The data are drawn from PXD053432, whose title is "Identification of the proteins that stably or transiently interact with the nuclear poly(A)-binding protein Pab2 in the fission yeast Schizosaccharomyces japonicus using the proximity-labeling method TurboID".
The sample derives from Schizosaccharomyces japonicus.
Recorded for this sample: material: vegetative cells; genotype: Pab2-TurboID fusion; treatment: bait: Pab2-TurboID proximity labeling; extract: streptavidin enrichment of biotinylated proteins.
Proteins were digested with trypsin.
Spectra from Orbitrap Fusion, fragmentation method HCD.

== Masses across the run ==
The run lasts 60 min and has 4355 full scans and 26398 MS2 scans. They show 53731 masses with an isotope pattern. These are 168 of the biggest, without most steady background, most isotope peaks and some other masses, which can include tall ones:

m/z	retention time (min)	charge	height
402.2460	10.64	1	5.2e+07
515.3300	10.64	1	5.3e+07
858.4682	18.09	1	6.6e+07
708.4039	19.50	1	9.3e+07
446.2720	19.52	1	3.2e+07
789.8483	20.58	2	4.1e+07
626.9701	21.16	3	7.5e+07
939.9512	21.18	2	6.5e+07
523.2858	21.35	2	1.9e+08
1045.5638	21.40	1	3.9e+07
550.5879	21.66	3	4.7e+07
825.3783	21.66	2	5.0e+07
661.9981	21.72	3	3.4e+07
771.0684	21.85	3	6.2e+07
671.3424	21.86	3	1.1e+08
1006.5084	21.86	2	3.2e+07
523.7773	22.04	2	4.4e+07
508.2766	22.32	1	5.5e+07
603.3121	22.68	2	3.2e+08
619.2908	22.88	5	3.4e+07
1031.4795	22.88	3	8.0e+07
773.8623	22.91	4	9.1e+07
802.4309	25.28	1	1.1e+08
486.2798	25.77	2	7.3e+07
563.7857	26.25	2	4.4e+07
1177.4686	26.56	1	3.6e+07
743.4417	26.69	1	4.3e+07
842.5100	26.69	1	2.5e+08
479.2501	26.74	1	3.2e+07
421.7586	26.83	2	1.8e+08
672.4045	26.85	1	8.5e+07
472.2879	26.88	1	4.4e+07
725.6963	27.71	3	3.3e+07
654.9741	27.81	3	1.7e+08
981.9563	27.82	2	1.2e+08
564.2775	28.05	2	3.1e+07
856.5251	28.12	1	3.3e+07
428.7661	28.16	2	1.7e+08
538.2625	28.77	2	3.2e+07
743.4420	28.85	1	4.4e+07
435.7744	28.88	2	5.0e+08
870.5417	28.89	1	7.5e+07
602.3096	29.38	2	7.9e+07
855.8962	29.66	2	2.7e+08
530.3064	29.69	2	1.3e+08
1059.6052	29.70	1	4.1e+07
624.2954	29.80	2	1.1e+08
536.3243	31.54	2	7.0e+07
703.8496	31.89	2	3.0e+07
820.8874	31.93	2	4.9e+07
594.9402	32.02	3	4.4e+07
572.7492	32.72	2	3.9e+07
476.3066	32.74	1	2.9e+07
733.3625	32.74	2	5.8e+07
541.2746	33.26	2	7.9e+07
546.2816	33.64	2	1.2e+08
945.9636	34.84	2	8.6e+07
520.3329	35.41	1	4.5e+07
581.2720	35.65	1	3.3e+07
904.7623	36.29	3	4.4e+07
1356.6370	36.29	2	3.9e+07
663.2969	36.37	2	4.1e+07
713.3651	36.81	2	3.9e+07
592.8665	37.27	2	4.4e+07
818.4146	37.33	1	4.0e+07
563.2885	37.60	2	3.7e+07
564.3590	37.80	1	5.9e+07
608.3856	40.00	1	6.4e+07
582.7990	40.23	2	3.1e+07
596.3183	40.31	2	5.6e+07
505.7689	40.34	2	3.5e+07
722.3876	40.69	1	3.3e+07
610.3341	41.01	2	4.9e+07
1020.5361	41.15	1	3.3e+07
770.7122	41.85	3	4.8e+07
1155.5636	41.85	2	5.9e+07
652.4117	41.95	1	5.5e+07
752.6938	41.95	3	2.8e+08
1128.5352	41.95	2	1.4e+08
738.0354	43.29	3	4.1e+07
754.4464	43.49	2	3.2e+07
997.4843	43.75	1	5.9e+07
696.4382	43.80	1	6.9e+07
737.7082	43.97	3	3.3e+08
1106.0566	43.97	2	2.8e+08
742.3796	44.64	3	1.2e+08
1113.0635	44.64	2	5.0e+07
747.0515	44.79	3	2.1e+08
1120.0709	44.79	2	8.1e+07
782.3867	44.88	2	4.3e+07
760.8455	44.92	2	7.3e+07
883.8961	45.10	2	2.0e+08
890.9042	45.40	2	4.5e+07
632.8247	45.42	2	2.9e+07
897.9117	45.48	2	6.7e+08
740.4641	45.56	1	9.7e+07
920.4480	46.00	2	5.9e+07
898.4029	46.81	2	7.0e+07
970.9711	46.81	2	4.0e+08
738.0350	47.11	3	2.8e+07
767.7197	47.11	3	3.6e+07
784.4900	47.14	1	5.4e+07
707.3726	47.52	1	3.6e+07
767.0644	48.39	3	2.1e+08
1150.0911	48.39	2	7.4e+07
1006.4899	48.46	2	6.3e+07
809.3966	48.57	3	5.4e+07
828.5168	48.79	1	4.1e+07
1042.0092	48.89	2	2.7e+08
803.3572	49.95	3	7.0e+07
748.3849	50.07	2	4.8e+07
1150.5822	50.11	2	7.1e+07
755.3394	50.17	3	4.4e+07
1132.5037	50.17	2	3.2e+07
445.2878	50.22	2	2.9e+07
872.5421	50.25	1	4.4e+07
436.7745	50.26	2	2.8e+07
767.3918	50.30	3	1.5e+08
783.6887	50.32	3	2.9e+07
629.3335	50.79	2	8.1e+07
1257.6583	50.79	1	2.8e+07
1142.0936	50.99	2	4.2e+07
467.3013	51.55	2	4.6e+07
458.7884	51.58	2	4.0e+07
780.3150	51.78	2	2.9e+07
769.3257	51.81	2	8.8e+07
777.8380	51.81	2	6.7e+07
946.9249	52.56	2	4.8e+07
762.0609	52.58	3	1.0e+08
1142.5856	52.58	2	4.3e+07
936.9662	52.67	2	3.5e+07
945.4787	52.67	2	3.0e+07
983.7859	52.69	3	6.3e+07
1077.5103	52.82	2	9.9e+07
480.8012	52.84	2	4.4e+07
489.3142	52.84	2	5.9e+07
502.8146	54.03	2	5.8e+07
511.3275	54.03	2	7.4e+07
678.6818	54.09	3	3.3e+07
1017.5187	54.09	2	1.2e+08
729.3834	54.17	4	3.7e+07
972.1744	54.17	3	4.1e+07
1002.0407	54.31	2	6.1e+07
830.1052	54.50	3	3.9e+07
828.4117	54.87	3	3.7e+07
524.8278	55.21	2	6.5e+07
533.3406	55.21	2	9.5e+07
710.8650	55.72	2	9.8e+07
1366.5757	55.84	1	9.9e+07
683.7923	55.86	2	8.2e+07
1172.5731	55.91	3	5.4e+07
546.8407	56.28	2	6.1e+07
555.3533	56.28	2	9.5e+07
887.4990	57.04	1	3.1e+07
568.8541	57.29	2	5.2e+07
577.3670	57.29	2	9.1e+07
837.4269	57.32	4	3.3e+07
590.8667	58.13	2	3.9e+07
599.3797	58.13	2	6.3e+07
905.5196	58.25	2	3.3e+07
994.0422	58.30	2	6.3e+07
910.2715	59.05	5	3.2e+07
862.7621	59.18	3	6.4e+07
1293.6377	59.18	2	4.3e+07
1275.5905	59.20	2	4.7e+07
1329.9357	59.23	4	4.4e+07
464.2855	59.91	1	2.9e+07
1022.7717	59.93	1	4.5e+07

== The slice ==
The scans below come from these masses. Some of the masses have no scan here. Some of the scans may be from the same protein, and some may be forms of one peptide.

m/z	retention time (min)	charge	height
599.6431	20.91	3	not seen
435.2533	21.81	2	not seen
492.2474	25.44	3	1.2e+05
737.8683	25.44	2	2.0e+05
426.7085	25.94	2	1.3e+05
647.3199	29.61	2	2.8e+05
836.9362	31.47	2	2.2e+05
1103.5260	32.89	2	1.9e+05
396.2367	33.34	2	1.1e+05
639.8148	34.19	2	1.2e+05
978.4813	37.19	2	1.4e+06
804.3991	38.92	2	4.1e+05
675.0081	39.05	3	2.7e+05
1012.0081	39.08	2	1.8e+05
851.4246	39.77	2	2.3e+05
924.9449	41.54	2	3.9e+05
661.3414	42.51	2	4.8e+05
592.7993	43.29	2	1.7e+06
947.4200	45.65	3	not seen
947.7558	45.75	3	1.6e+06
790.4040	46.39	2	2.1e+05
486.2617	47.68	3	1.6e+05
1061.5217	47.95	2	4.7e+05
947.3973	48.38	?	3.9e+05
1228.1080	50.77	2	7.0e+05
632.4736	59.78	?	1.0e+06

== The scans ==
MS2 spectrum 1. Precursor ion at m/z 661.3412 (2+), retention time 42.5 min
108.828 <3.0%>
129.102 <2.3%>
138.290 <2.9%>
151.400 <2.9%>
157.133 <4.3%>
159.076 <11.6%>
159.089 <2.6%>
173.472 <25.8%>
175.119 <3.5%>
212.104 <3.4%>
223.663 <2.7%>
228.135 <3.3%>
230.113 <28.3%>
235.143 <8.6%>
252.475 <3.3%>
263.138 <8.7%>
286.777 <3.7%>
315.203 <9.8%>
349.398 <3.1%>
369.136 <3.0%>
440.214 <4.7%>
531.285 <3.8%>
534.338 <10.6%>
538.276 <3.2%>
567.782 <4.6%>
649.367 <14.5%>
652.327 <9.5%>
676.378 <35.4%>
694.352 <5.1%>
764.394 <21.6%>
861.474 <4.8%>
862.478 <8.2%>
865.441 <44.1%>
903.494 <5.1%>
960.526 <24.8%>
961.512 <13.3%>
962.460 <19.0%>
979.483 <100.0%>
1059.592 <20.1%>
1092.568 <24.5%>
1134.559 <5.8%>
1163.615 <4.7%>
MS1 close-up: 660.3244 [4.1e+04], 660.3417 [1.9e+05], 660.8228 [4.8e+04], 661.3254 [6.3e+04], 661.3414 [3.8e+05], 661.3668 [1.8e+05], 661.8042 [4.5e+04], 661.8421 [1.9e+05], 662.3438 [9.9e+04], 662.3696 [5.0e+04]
Ions assigned: [(175.119, "y1 +R"), (534.338, "y4 +FLV"), (649.367, "y5 +D"), (764.394, "y6 +D"), (865.441, "y7 +T"), (979.483, "y8 +N"), (1092.568, "y9 +I"), (1163.615, "y10 +A"), (159.076, "b2 +TG"), (230.113, "b3 +A"), (962.460, "y8-NH3"), (538.276, "y9-NH3++"), (212.104, "b3-H2O"), (440.214, "b5-NH3"), (228.135, "IN internal")]
Suggested sequence: TGAINTDDFLVR, 99%

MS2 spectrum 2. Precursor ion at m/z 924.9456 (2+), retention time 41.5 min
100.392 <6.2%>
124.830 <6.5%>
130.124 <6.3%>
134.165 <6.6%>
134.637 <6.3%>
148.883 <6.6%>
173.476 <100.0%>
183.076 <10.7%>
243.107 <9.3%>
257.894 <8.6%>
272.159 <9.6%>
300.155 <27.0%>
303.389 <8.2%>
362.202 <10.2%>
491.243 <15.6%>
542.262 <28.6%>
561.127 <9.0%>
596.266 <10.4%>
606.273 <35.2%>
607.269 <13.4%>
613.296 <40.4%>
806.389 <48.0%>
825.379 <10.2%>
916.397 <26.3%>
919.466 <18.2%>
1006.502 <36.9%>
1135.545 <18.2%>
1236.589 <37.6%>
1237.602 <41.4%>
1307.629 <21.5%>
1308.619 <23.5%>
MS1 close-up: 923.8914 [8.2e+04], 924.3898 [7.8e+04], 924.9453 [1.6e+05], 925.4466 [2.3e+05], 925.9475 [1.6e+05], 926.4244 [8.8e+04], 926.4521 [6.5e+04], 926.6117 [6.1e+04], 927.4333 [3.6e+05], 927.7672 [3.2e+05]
Ions assigned: [(362.202, "y3 +TNK"), (491.243, "y4 +E"), (606.273, "y5 +D"), (806.389, "y7 +SI"), (919.466, "y8 +L"), (1006.502, "y9 +S"), (1135.545, "y10 +E"), (1236.589, "y11 +T"), (1307.629, "y12 +A"), (300.155, "b3 +(+42.01)-SAV"), (542.262, "b5 +NQ"), (613.296, "b6 +A"), (183.076, "b2-H2O"), (596.266, "b6-NH3"), (825.379, "b8-H2O"), (272.159, "a3"), (243.107, "NQ internal"), (1237.602, "y11 iso1")]
Suggested sequence: (+42.01)-SAVNQATESLSIDETNK, 99%

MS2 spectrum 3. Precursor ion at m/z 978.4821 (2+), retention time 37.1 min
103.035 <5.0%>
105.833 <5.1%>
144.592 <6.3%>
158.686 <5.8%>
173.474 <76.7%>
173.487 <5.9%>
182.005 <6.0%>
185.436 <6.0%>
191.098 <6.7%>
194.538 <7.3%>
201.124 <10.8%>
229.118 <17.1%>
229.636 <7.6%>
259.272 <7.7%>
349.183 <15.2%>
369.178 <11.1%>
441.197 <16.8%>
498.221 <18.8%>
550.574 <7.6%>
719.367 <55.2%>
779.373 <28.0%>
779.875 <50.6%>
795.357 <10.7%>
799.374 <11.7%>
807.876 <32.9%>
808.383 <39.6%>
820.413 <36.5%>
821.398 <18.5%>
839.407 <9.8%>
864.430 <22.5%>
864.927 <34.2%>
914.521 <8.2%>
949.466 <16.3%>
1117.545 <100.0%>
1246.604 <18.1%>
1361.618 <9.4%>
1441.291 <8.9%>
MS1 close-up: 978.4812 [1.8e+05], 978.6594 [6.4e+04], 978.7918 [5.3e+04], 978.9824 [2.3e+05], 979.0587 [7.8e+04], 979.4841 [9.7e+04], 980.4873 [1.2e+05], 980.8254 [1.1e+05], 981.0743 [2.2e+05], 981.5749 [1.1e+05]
Ions assigned: [(349.183, "y3 +SSR"), (719.367, "y7"), (820.413, "y8 +T"), (949.466, "y9 +E"), (1117.545, "y11 +PA"), (1246.604, "y12 +E"), (1361.618, "y13 +D"), (779.373, "y15++ +PV"), (807.876, "y16++ +G"), (864.430, "y17++ +I"), (229.118, "b2 +DI"), (839.407, "b8"), (799.374, "y16-NH3++"), (821.398, "b8-H2O"), (201.124, "a2"), (369.178, "GPVD internal"), (441.197, "PVDE internal"), (779.875, "y15++ iso1"), (808.383, "y16++ iso1"), (864.927, "y17++ iso1")]
Suggested sequence: DIIGPVDEPAETPSSVSSR, 99%

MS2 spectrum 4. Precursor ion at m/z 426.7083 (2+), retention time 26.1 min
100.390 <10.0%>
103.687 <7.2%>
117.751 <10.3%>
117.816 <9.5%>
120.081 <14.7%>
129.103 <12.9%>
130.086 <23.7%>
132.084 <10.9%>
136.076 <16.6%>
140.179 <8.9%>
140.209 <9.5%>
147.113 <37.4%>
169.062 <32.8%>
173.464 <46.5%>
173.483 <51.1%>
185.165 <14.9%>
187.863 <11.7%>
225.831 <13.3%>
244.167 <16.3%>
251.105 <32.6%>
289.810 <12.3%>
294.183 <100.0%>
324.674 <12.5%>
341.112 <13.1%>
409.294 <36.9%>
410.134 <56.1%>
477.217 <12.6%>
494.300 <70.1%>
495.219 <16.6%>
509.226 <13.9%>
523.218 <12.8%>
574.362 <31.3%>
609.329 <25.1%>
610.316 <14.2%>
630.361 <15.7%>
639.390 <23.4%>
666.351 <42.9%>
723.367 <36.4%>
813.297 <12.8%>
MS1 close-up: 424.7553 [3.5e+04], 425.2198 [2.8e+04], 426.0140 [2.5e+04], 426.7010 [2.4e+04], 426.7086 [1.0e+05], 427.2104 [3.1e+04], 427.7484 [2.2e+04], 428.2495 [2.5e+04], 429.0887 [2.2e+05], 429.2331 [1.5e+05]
Ions assigned: [(147.113, "y1 +K"), (294.183, "y2 +F"), (494.300, "y4 +SL"), (609.329, "y5 +D"), (666.351, "y6 +G"), (723.367, "y7 +G"), (129.103, "y1-H2O"), (130.086, "y1-NH3"), (324.674, "y6-H2O++"), (169.062, "b2-H2O"), (341.112, "b4-H2O"), (120.081, "immonium F")]
Suggested sequence: EGGDSLFK, 99%

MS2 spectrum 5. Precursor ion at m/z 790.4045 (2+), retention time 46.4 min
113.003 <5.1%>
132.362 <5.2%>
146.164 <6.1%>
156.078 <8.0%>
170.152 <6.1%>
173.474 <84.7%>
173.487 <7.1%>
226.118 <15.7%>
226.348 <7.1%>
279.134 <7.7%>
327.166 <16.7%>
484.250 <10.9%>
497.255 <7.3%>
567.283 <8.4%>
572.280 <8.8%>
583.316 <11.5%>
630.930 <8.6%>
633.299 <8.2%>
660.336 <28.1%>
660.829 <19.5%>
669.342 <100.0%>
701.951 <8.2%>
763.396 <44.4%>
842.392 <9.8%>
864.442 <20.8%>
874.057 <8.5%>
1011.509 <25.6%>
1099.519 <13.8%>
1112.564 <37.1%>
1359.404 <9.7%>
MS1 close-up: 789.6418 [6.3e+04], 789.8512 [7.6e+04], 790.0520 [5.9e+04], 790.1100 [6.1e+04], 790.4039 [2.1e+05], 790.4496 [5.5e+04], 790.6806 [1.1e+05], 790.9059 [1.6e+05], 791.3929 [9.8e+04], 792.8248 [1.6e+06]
Ions assigned: [(567.283, "y5"), (763.396, "y7 +PV"), (864.442, "y8 +T"), (1011.509, "y9 +F"), (1112.564, "y10 +T"), (669.342, "y12++ +PQ"), (497.255, "y9-H2O++"), (660.336, "y12-H2O++"), (660.829, "y12-NH3++"), (226.118, "PQ internal"), (327.166, "PQT internal")]
Suggested sequence: ELPQTFTPVADFSK, 90%

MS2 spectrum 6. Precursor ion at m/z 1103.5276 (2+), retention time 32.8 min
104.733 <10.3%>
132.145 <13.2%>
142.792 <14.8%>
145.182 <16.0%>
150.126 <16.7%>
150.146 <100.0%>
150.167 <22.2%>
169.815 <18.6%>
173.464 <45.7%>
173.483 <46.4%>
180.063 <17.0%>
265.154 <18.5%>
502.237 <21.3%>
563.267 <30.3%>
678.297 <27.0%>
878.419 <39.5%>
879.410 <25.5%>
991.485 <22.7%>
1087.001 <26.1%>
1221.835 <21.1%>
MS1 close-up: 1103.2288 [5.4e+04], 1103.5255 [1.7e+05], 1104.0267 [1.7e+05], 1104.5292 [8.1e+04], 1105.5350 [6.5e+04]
Ions assigned: [(563.267, "y5"), (678.297, "y6 +D"), (878.419, "y8 +SL"), (991.485, "y9 +L")]
Suggested sequence: INTANATQNSEALSLDTGEEK, 60%

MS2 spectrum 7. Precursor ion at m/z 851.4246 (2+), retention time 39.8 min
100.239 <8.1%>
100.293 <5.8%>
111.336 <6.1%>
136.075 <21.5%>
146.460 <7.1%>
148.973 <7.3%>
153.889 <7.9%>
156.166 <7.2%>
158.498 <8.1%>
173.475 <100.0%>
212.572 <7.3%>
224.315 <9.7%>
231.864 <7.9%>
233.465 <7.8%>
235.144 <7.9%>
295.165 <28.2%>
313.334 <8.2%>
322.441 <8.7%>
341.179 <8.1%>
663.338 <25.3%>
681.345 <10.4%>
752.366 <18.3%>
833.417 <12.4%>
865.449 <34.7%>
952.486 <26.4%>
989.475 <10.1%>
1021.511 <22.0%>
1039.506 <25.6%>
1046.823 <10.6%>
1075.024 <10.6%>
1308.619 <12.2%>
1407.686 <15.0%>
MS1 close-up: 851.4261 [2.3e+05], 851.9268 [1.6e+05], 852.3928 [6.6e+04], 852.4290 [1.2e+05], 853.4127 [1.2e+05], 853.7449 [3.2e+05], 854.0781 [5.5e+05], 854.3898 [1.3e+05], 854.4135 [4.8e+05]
Ions assigned: [(295.165, "y2 +YL"), (663.338, "y6"), (752.366, "b7"), (865.449, "b8 +L"), (952.486, "b9 +S"), (1039.506, "b10 +S"), (1308.619, "b13 +PDG"), (1407.686, "b14 +V"), (1021.511, "b10-H2O"), (136.075, "immonium Y")]
Suggested sequence: IAHNTSQLSSPDGVYL, 90%

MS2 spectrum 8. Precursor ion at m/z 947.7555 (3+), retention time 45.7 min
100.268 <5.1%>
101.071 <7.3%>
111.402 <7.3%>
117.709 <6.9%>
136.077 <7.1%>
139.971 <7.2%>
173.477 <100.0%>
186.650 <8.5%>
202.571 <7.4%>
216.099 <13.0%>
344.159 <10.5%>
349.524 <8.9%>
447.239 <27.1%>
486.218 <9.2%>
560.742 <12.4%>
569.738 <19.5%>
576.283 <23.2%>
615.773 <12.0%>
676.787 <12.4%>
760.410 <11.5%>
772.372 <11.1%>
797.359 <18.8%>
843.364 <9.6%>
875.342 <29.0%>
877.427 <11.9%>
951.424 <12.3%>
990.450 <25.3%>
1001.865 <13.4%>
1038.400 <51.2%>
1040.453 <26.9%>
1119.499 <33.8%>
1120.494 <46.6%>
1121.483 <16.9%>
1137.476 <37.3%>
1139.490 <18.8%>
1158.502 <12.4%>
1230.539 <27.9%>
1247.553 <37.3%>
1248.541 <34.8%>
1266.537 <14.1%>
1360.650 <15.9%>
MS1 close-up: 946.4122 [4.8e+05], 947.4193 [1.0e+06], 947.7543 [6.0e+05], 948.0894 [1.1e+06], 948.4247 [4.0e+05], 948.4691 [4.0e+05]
Ions assigned: [(447.239, "y3 +NWK"), (576.283, "y4 +E"), (760.410, "y6 +AL"), (990.450, "y8 +DD"), (1119.499, "y9 +E"), (1247.553, "y10 +Q"), (1360.650, "y11 +I"), (875.342, "b8"), (1038.400, "b9 +Y"), (1137.476, "b10 +V"), (676.787, "b12++ +QS"), (797.359, "b14++ +QI"), (1230.539, "y10-NH3"), (615.773, "y10-NH3++"), (216.099, "QS internal"), (344.159, "QSQ internal"), (486.218, "IQED internal"), (101.071, "immonium Q"), (136.077, "immonium Y"), (1120.494, "y9 iso1")]
Suggested sequence: DATDKNDDYVQSQIQEDDALENWK isolated at M+1, 90%

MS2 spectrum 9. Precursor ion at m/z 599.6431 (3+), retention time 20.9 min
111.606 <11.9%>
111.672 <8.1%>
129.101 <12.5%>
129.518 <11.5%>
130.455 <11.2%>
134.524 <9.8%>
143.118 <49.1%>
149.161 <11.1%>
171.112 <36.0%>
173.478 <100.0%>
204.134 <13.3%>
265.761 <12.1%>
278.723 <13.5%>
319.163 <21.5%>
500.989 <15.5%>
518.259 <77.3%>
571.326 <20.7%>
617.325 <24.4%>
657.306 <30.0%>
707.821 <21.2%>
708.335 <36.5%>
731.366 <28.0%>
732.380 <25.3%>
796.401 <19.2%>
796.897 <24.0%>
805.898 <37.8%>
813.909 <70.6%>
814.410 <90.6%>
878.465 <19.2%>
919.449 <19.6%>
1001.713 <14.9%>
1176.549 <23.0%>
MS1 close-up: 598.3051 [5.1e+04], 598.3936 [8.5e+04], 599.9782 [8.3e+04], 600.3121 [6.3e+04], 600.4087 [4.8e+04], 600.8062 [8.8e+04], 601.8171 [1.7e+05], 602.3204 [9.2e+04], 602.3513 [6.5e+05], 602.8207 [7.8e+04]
Ions assigned: [(204.134, "y2 +GK"), (319.163, "y3 +D"), (518.259, "y5 +AQ"), (617.325, "y6 +V"), (731.366, "y7 +N"), (919.449, "y9 +ST"), (1176.549, "y12 +GAE"), (657.306, "y13++ +H"), (707.821, "y14++ +T"), (813.909, "y16++ +VI"), (171.112, "b2 +AV"), (878.465, "b9"), (129.101, "y1-H2O"), (814.410, "y8-H2O"), (143.118, "a2")]
Suggested sequence: AVVITHGAESTNVAQDGK, 99%

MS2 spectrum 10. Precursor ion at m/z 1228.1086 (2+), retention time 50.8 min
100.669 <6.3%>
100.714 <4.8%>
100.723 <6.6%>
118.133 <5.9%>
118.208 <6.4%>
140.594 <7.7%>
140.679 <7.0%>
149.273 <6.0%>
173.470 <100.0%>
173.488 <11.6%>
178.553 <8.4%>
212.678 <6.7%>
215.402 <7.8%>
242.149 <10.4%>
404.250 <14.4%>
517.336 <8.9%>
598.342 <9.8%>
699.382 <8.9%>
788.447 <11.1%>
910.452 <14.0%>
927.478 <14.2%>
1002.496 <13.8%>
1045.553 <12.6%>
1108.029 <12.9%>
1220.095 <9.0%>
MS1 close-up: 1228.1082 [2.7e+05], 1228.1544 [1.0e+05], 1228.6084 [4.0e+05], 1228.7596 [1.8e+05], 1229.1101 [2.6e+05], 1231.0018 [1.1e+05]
Ions assigned: [(404.250, "y4"), (517.336, "y5 +L"), (788.447, "y8 +EAA"), (1045.553, "y10 +QE"), (242.149, "b2 +LQ"), (598.342, "b5 +LGW"), (699.382, "b6 +T"), (927.478, "b8 +NN"), (910.452, "b8-NH3")]
Suggested sequence: LQLGWTNNPEQEQEEAALSAVK, 90%

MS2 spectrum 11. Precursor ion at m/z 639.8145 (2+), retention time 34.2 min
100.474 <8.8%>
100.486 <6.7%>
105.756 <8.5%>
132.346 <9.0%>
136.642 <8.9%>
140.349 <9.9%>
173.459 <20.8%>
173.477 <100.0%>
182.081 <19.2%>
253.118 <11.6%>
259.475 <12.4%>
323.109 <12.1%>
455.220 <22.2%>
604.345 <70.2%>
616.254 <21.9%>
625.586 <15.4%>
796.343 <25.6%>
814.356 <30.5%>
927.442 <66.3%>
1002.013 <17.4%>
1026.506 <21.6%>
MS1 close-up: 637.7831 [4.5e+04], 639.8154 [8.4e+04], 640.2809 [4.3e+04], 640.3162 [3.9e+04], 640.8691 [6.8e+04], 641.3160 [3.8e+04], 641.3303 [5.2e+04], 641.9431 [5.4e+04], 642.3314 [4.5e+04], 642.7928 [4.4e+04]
Ions assigned: [(182.081, "y1 +Y"), (253.118, "y2 +A"), (616.254, "b5"), (814.356, "b7 +PT"), (927.442, "b8 +L"), (1026.506, "b9 +V"), (796.343, "b7-H2O"), (455.220, "b8-H2O++")]
Suggested sequence: NKDEEPTLVAY, 99%

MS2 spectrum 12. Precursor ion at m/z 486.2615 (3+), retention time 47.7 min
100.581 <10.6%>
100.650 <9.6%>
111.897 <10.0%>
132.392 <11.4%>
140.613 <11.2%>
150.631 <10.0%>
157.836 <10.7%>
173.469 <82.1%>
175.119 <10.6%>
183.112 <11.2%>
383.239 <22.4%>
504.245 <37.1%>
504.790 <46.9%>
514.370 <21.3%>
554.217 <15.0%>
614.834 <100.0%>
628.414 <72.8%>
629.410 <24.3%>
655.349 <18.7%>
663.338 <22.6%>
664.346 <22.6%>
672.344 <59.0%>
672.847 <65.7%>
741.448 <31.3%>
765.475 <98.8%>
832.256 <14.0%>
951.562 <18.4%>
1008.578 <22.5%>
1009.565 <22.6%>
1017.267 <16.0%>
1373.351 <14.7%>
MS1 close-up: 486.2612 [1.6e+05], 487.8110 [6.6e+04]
Ions assigned: [(175.119, "y1 +R"), (514.370, "y4 +LIL"), (628.414, "y5 +N"), (765.475, "y6 +H"), (383.239, "y6++"), (951.562, "y7 +W"), (1008.578, "y8 +G"), (504.790, "y8++"), (614.834, "y10++ +GY"), (672.344, "y11++ +D"), (663.338, "y11-H2O++"), (672.847, "y11++ iso1")]
Suggested sequence: LDGYGWHNLILR, 99%

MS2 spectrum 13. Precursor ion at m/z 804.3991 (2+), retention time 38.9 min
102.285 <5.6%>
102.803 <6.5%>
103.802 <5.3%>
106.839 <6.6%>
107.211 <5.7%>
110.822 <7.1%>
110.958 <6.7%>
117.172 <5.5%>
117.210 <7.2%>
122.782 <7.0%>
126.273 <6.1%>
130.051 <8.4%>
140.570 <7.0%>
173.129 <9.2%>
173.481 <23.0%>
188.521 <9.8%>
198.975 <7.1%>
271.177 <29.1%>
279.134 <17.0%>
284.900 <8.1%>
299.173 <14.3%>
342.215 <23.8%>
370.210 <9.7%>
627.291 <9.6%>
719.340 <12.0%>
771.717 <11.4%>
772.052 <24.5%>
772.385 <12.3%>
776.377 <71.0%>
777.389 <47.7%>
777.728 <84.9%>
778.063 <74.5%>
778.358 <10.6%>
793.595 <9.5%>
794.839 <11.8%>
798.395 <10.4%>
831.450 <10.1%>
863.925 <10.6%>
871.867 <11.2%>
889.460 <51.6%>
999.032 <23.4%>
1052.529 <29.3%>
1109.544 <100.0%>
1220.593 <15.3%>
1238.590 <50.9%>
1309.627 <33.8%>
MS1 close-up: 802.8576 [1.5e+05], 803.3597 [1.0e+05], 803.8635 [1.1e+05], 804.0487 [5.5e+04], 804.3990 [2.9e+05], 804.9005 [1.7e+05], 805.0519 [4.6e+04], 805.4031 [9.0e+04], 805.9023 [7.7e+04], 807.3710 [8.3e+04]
Ions assigned: [(776.377, "y7"), (889.460, "y8 +L"), (1052.529, "y9 +Y"), (1109.544, "y10 +G"), (1238.590, "y11 +E"), (1309.627, "y12 +A"), (299.173, "b4"), (370.210, "b5 +A"), (719.340, "b8 +EGY"), (1220.593, "y11-H2O"), (271.177, "a4"), (342.215, "a5")]
Suggested sequence: AGGLAEGYLGNEELSK, 90%

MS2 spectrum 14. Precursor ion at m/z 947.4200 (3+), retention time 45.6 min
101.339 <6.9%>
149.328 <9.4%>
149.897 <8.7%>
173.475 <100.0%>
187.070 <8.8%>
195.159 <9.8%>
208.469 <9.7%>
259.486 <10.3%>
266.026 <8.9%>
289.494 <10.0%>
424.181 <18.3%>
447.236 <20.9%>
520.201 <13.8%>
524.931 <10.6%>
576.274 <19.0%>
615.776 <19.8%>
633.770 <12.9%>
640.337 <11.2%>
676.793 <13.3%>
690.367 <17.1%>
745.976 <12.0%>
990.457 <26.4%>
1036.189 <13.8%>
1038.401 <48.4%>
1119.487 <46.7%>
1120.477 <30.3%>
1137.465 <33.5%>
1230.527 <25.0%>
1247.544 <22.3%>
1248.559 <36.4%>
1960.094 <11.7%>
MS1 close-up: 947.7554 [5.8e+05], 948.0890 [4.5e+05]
Ions assigned: [(447.236, "y3 +NWK"), (576.274, "y4 +E"), (990.457, "y8"), (1119.487, "y9 +E"), (1247.544, "y10 +Q"), (187.070, "b2 +DA"), (1038.401, "b9"), (1137.465, "b10 +V"), (676.793, "b12++ +QS"), (1230.527, "y10-NH3"), (615.776, "y10-NH3++")]
Suggested sequence: DATDKNDDYVQSQIQEDDALENWK, 90%

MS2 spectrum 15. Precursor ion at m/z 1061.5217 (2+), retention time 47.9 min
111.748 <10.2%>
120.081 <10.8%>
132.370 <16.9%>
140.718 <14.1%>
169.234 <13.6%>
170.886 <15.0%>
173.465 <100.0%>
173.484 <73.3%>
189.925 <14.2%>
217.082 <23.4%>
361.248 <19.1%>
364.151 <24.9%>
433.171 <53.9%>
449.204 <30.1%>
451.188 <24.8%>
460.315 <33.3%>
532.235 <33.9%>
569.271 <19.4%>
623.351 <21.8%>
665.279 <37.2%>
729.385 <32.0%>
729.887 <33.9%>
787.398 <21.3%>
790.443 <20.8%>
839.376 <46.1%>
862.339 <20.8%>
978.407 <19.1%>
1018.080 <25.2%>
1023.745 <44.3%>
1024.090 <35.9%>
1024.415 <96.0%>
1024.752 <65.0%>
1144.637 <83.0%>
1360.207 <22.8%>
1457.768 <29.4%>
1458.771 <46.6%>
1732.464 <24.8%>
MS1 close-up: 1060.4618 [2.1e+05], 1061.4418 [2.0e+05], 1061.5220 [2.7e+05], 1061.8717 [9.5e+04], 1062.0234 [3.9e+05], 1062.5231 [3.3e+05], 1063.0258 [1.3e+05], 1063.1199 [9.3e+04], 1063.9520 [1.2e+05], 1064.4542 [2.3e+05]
Ions assigned: [(361.248, "y3 +LTK"), (460.315, "y4 +V"), (790.443, "y7 +C(+57.02)AV"), (1144.637, "y11"), (623.351, "y12++ +T"), (1457.768, "y14 +PD"), (729.385, "y14++"), (217.082, "b2 +SE"), (364.151, "b3 +F"), (451.188, "b4 +S"), (665.279, "b6 +VD"), (978.407, "b9 +PDT"), (433.171, "b4-H2O"), (532.235, "b5-H2O"), (449.204, "FSVD internal"), (120.081, "immonium F"), (729.887, "y14++ iso1"), (1458.771, "y14 iso1")]
Suggested sequence: SEFSVDPDTPTGVC(+57.02)AVVLTK, 90%

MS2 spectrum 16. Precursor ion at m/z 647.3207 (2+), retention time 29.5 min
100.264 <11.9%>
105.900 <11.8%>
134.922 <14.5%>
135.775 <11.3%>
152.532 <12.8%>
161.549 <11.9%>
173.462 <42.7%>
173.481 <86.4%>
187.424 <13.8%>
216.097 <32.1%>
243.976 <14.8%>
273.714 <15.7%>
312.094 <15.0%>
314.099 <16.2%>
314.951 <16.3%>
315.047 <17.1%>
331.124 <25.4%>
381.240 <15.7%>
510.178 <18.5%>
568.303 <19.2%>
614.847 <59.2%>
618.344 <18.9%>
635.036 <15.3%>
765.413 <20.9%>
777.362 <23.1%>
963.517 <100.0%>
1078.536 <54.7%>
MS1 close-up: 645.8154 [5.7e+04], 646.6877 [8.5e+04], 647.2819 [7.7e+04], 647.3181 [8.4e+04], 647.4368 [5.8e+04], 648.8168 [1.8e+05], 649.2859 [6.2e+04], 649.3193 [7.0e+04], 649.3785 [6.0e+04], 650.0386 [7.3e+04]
Ions assigned: [(618.344, "y5"), (765.413, "y6 +F"), (963.517, "y8 +PT"), (1078.536, "y9 +D"), (216.097, "b2 +SQ"), (331.124, "b3 +D"), (314.099, "b3-NH3")]
Suggested sequence: SQDPTFLETQK, 90%

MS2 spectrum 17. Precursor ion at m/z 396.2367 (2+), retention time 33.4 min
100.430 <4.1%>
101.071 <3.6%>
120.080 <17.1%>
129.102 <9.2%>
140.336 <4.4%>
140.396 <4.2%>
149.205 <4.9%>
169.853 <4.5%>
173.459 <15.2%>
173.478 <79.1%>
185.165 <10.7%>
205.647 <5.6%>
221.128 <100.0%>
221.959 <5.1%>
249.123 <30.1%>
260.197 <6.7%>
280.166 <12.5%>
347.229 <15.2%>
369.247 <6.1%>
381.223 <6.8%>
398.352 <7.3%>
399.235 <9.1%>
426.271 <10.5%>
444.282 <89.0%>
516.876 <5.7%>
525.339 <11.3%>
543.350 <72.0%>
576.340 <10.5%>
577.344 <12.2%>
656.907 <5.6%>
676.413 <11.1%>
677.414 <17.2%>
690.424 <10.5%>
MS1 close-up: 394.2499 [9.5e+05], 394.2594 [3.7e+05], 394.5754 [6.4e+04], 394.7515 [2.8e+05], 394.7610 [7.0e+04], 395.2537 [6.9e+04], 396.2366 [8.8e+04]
Ions assigned: [(260.197, "y2 +LK"), (347.229, "y3 +S"), (444.282, "y4 +P"), (543.350, "y5 +V"), (690.424, "y6 +F"), (249.123, "b2 +TF"), (129.102, "y1-H2O"), (426.271, "y4-H2O"), (525.339, "y5-H2O"), (221.128, "a2"), (120.080, "immonium F")]
Suggested sequence: TFVPSLK, 90%

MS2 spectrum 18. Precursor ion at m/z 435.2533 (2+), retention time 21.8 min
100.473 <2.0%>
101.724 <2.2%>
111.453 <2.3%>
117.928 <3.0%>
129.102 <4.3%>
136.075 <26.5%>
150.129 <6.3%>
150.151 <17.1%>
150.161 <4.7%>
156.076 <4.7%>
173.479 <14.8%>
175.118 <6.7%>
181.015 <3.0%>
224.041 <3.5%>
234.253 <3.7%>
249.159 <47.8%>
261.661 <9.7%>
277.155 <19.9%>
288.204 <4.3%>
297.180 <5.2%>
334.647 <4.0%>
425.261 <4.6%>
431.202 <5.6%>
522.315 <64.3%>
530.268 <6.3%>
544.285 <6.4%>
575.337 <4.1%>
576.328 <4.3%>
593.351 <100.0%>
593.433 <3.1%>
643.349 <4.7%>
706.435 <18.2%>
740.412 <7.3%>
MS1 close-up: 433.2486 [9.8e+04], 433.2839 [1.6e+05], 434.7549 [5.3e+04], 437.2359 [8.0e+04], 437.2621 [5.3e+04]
Ions assigned: [(175.118, "y1 +R"), (288.204, "y2 +L"), (425.261, "y3 +H"), (522.315, "y4 +P"), (261.661, "y4++"), (593.351, "y5 +A"), (297.180, "y5++"), (706.435, "y6 +I"), (277.155, "b2 +YI"), (576.328, "y5-NH3"), (249.159, "a2"), (136.075, "immonium Y")]
Suggested sequence: YIAPHLR, 99%

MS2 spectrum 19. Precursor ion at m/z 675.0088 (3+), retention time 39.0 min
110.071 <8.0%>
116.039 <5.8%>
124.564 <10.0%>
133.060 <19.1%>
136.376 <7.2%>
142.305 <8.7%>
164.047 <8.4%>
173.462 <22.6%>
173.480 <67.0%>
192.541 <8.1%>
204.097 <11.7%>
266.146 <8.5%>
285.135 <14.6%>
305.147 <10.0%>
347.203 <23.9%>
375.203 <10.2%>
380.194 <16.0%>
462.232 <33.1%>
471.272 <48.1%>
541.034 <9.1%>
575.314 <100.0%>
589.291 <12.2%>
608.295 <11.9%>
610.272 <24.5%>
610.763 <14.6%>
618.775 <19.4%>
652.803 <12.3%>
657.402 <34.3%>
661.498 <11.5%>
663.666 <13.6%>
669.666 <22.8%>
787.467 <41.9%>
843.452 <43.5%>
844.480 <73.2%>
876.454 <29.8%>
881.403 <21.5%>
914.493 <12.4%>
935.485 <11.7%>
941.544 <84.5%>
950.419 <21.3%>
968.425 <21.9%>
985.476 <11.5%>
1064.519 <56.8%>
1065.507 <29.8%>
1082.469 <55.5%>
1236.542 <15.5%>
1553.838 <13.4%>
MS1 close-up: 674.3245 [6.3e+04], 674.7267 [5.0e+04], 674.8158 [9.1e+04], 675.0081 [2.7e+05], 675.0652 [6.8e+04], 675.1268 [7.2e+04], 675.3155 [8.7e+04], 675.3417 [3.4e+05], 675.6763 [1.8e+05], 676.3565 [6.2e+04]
Ions assigned: [(347.203, "y3 +ATR"), (462.232, "y4 +D"), (575.314, "y5 +L"), (787.467, "y7 +LV"), (844.480, "y8 +G"), (941.544, "y9 +P"), (471.272, "y9++"), (380.194, "b3 +IEH"), (608.295, "b5 +LD"), (881.403, "b8 +GTD"), (968.425, "b9 +S"), (1082.469, "b10 +N"), (1236.542, "b12 +PG"), (618.775, "b12++"), (950.419, "b9-H2O"), (610.272, "b12-NH3++"), (110.071, "immonium H")]
Suggested sequence: IEHLDGTDSNPGLVLDATR, 99%

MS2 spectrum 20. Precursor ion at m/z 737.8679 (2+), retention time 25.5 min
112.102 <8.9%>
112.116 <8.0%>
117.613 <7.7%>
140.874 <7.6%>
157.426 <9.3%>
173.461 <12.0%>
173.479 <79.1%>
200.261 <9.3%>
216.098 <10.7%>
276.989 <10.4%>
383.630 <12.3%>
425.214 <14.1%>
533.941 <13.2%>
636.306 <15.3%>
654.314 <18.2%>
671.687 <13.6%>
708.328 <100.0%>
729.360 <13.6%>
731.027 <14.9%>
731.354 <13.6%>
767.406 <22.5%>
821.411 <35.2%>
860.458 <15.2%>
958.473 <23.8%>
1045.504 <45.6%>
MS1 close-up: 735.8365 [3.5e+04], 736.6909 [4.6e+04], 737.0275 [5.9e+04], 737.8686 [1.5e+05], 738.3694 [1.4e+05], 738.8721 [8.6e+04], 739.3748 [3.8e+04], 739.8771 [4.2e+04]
Ions assigned: [(425.214, "y3 +YSR"), (708.328, "y6 +PAD"), (821.411, "y7 +L"), (958.473, "y8 +H"), (1045.504, "y9 +S"), (216.098, "b2 +SQ"), (654.314, "b6"), (767.406, "b7 +L"), (636.306, "b6-H2O"), (729.360, "parent-NH3++")]
Suggested sequence: SQTISHLPADYSR, 99%

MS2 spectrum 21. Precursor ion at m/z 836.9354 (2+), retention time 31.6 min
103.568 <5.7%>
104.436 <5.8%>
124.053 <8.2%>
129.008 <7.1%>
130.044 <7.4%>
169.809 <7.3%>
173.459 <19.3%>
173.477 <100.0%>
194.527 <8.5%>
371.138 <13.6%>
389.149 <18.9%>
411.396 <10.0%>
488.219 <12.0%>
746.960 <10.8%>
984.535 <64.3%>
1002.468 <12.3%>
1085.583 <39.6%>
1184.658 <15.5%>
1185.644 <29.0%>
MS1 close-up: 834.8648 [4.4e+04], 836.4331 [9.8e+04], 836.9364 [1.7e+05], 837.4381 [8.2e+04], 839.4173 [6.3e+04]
Ions assigned: [(984.535, "y10"), (1085.583, "y11 +T"), (1184.658, "y12 +V"), (389.149, "b3 +EC(+57.02)V"), (488.219, "b4 +V"), (371.138, "b3-H2O")]
Suggested sequence: EC(+57.02)VVVTPPVTSSAPTK isolated at M+1, 90%

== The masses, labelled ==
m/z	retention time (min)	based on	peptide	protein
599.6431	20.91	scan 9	AVVITHGAESTNVAQDGK	ado1
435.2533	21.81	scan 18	YIAPHLR	tif307
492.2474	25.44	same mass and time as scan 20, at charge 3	SQTISHLPADYSR	lys1
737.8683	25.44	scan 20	SQTISHLPADYSR	lys1
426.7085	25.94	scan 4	EGGDSLFK	tif307
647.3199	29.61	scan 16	SQDPTFLETQK	lys1
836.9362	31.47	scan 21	EC(+57.02)VVVTPPVTSSAPTK isolated at M+1	lys1
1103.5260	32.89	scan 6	INTANATQNSEALSLDTGEEK (uncertain)	snu66, if the peptide is right
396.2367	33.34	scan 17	TFVPSLK	lys1
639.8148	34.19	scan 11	NKDEEPTLVAY	lys1
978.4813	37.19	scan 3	DIIGPVDEPAETPSSVSSR	tif307
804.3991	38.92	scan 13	AGGLAEGYLGNEELSK	lys1
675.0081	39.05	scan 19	IEHLDGTDSNPGLVLDATR	snu66
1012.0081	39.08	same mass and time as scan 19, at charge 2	IEHLDGTDSNPGLVLDATR	snu66
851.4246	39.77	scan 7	IAHNTSQLSSPDGVYL	snu66
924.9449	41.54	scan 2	(+42.01)-SAVNQATESLSIDETNK	snu66
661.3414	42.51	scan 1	TGAINTDDFLVR	lys1
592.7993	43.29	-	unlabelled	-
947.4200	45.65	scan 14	DATDKNDDYVQSQIQEDDALENWK	snu66
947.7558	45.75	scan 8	DATDKNDDYVQSQIQEDDALENWK isolated at M+1	snu66
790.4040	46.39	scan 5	ELPQTFTPVADFSK	lys1
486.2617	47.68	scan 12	LDGYGWHNLILR	tif307
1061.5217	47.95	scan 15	SEFSVDPDTPTGVC(+57.02)AVVLTK	ado1
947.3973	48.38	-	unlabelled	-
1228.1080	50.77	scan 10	LQLGWTNNPEQEQEEAALSAVK	tif307
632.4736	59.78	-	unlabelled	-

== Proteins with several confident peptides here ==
- Scans 1, 5, 11, 13, 16, 17, 20 and 21: 8 peptides of Alpha-aminoadipate reductase (lys1, B6JWU4). These scans cover residues 24-36, 295-310, 412-418, 619-629, 667-682, 774-784, 985-998 and 1213-1224 of its 1414 residues.
- Scans 2, 7, 8, 14 and 19: 4 peptides of U4/U6 X U5 tri-snRNP complex subunit Snu66 (snu66, B6K6U4). These scans cover residues 2-18, 41-64, 168-183 and 398-416 of its 621 residues. Scan 6 may belong here too.
- Scans 3, 4, 10, 12 and 18: 5 peptides of Eukaryotic translation initiation factor 3 subunit G (tif307, B6K4B8). These scans cover residues 98-119, 146-164, 175-181, 187-194 and 262-273 of its 281 residues.
- Scans 9 and 15: 2 peptides of Adenosine kinase (ado1, B6JXE2). These scans cover residues 104-123 and 256-273 of its 343 residues.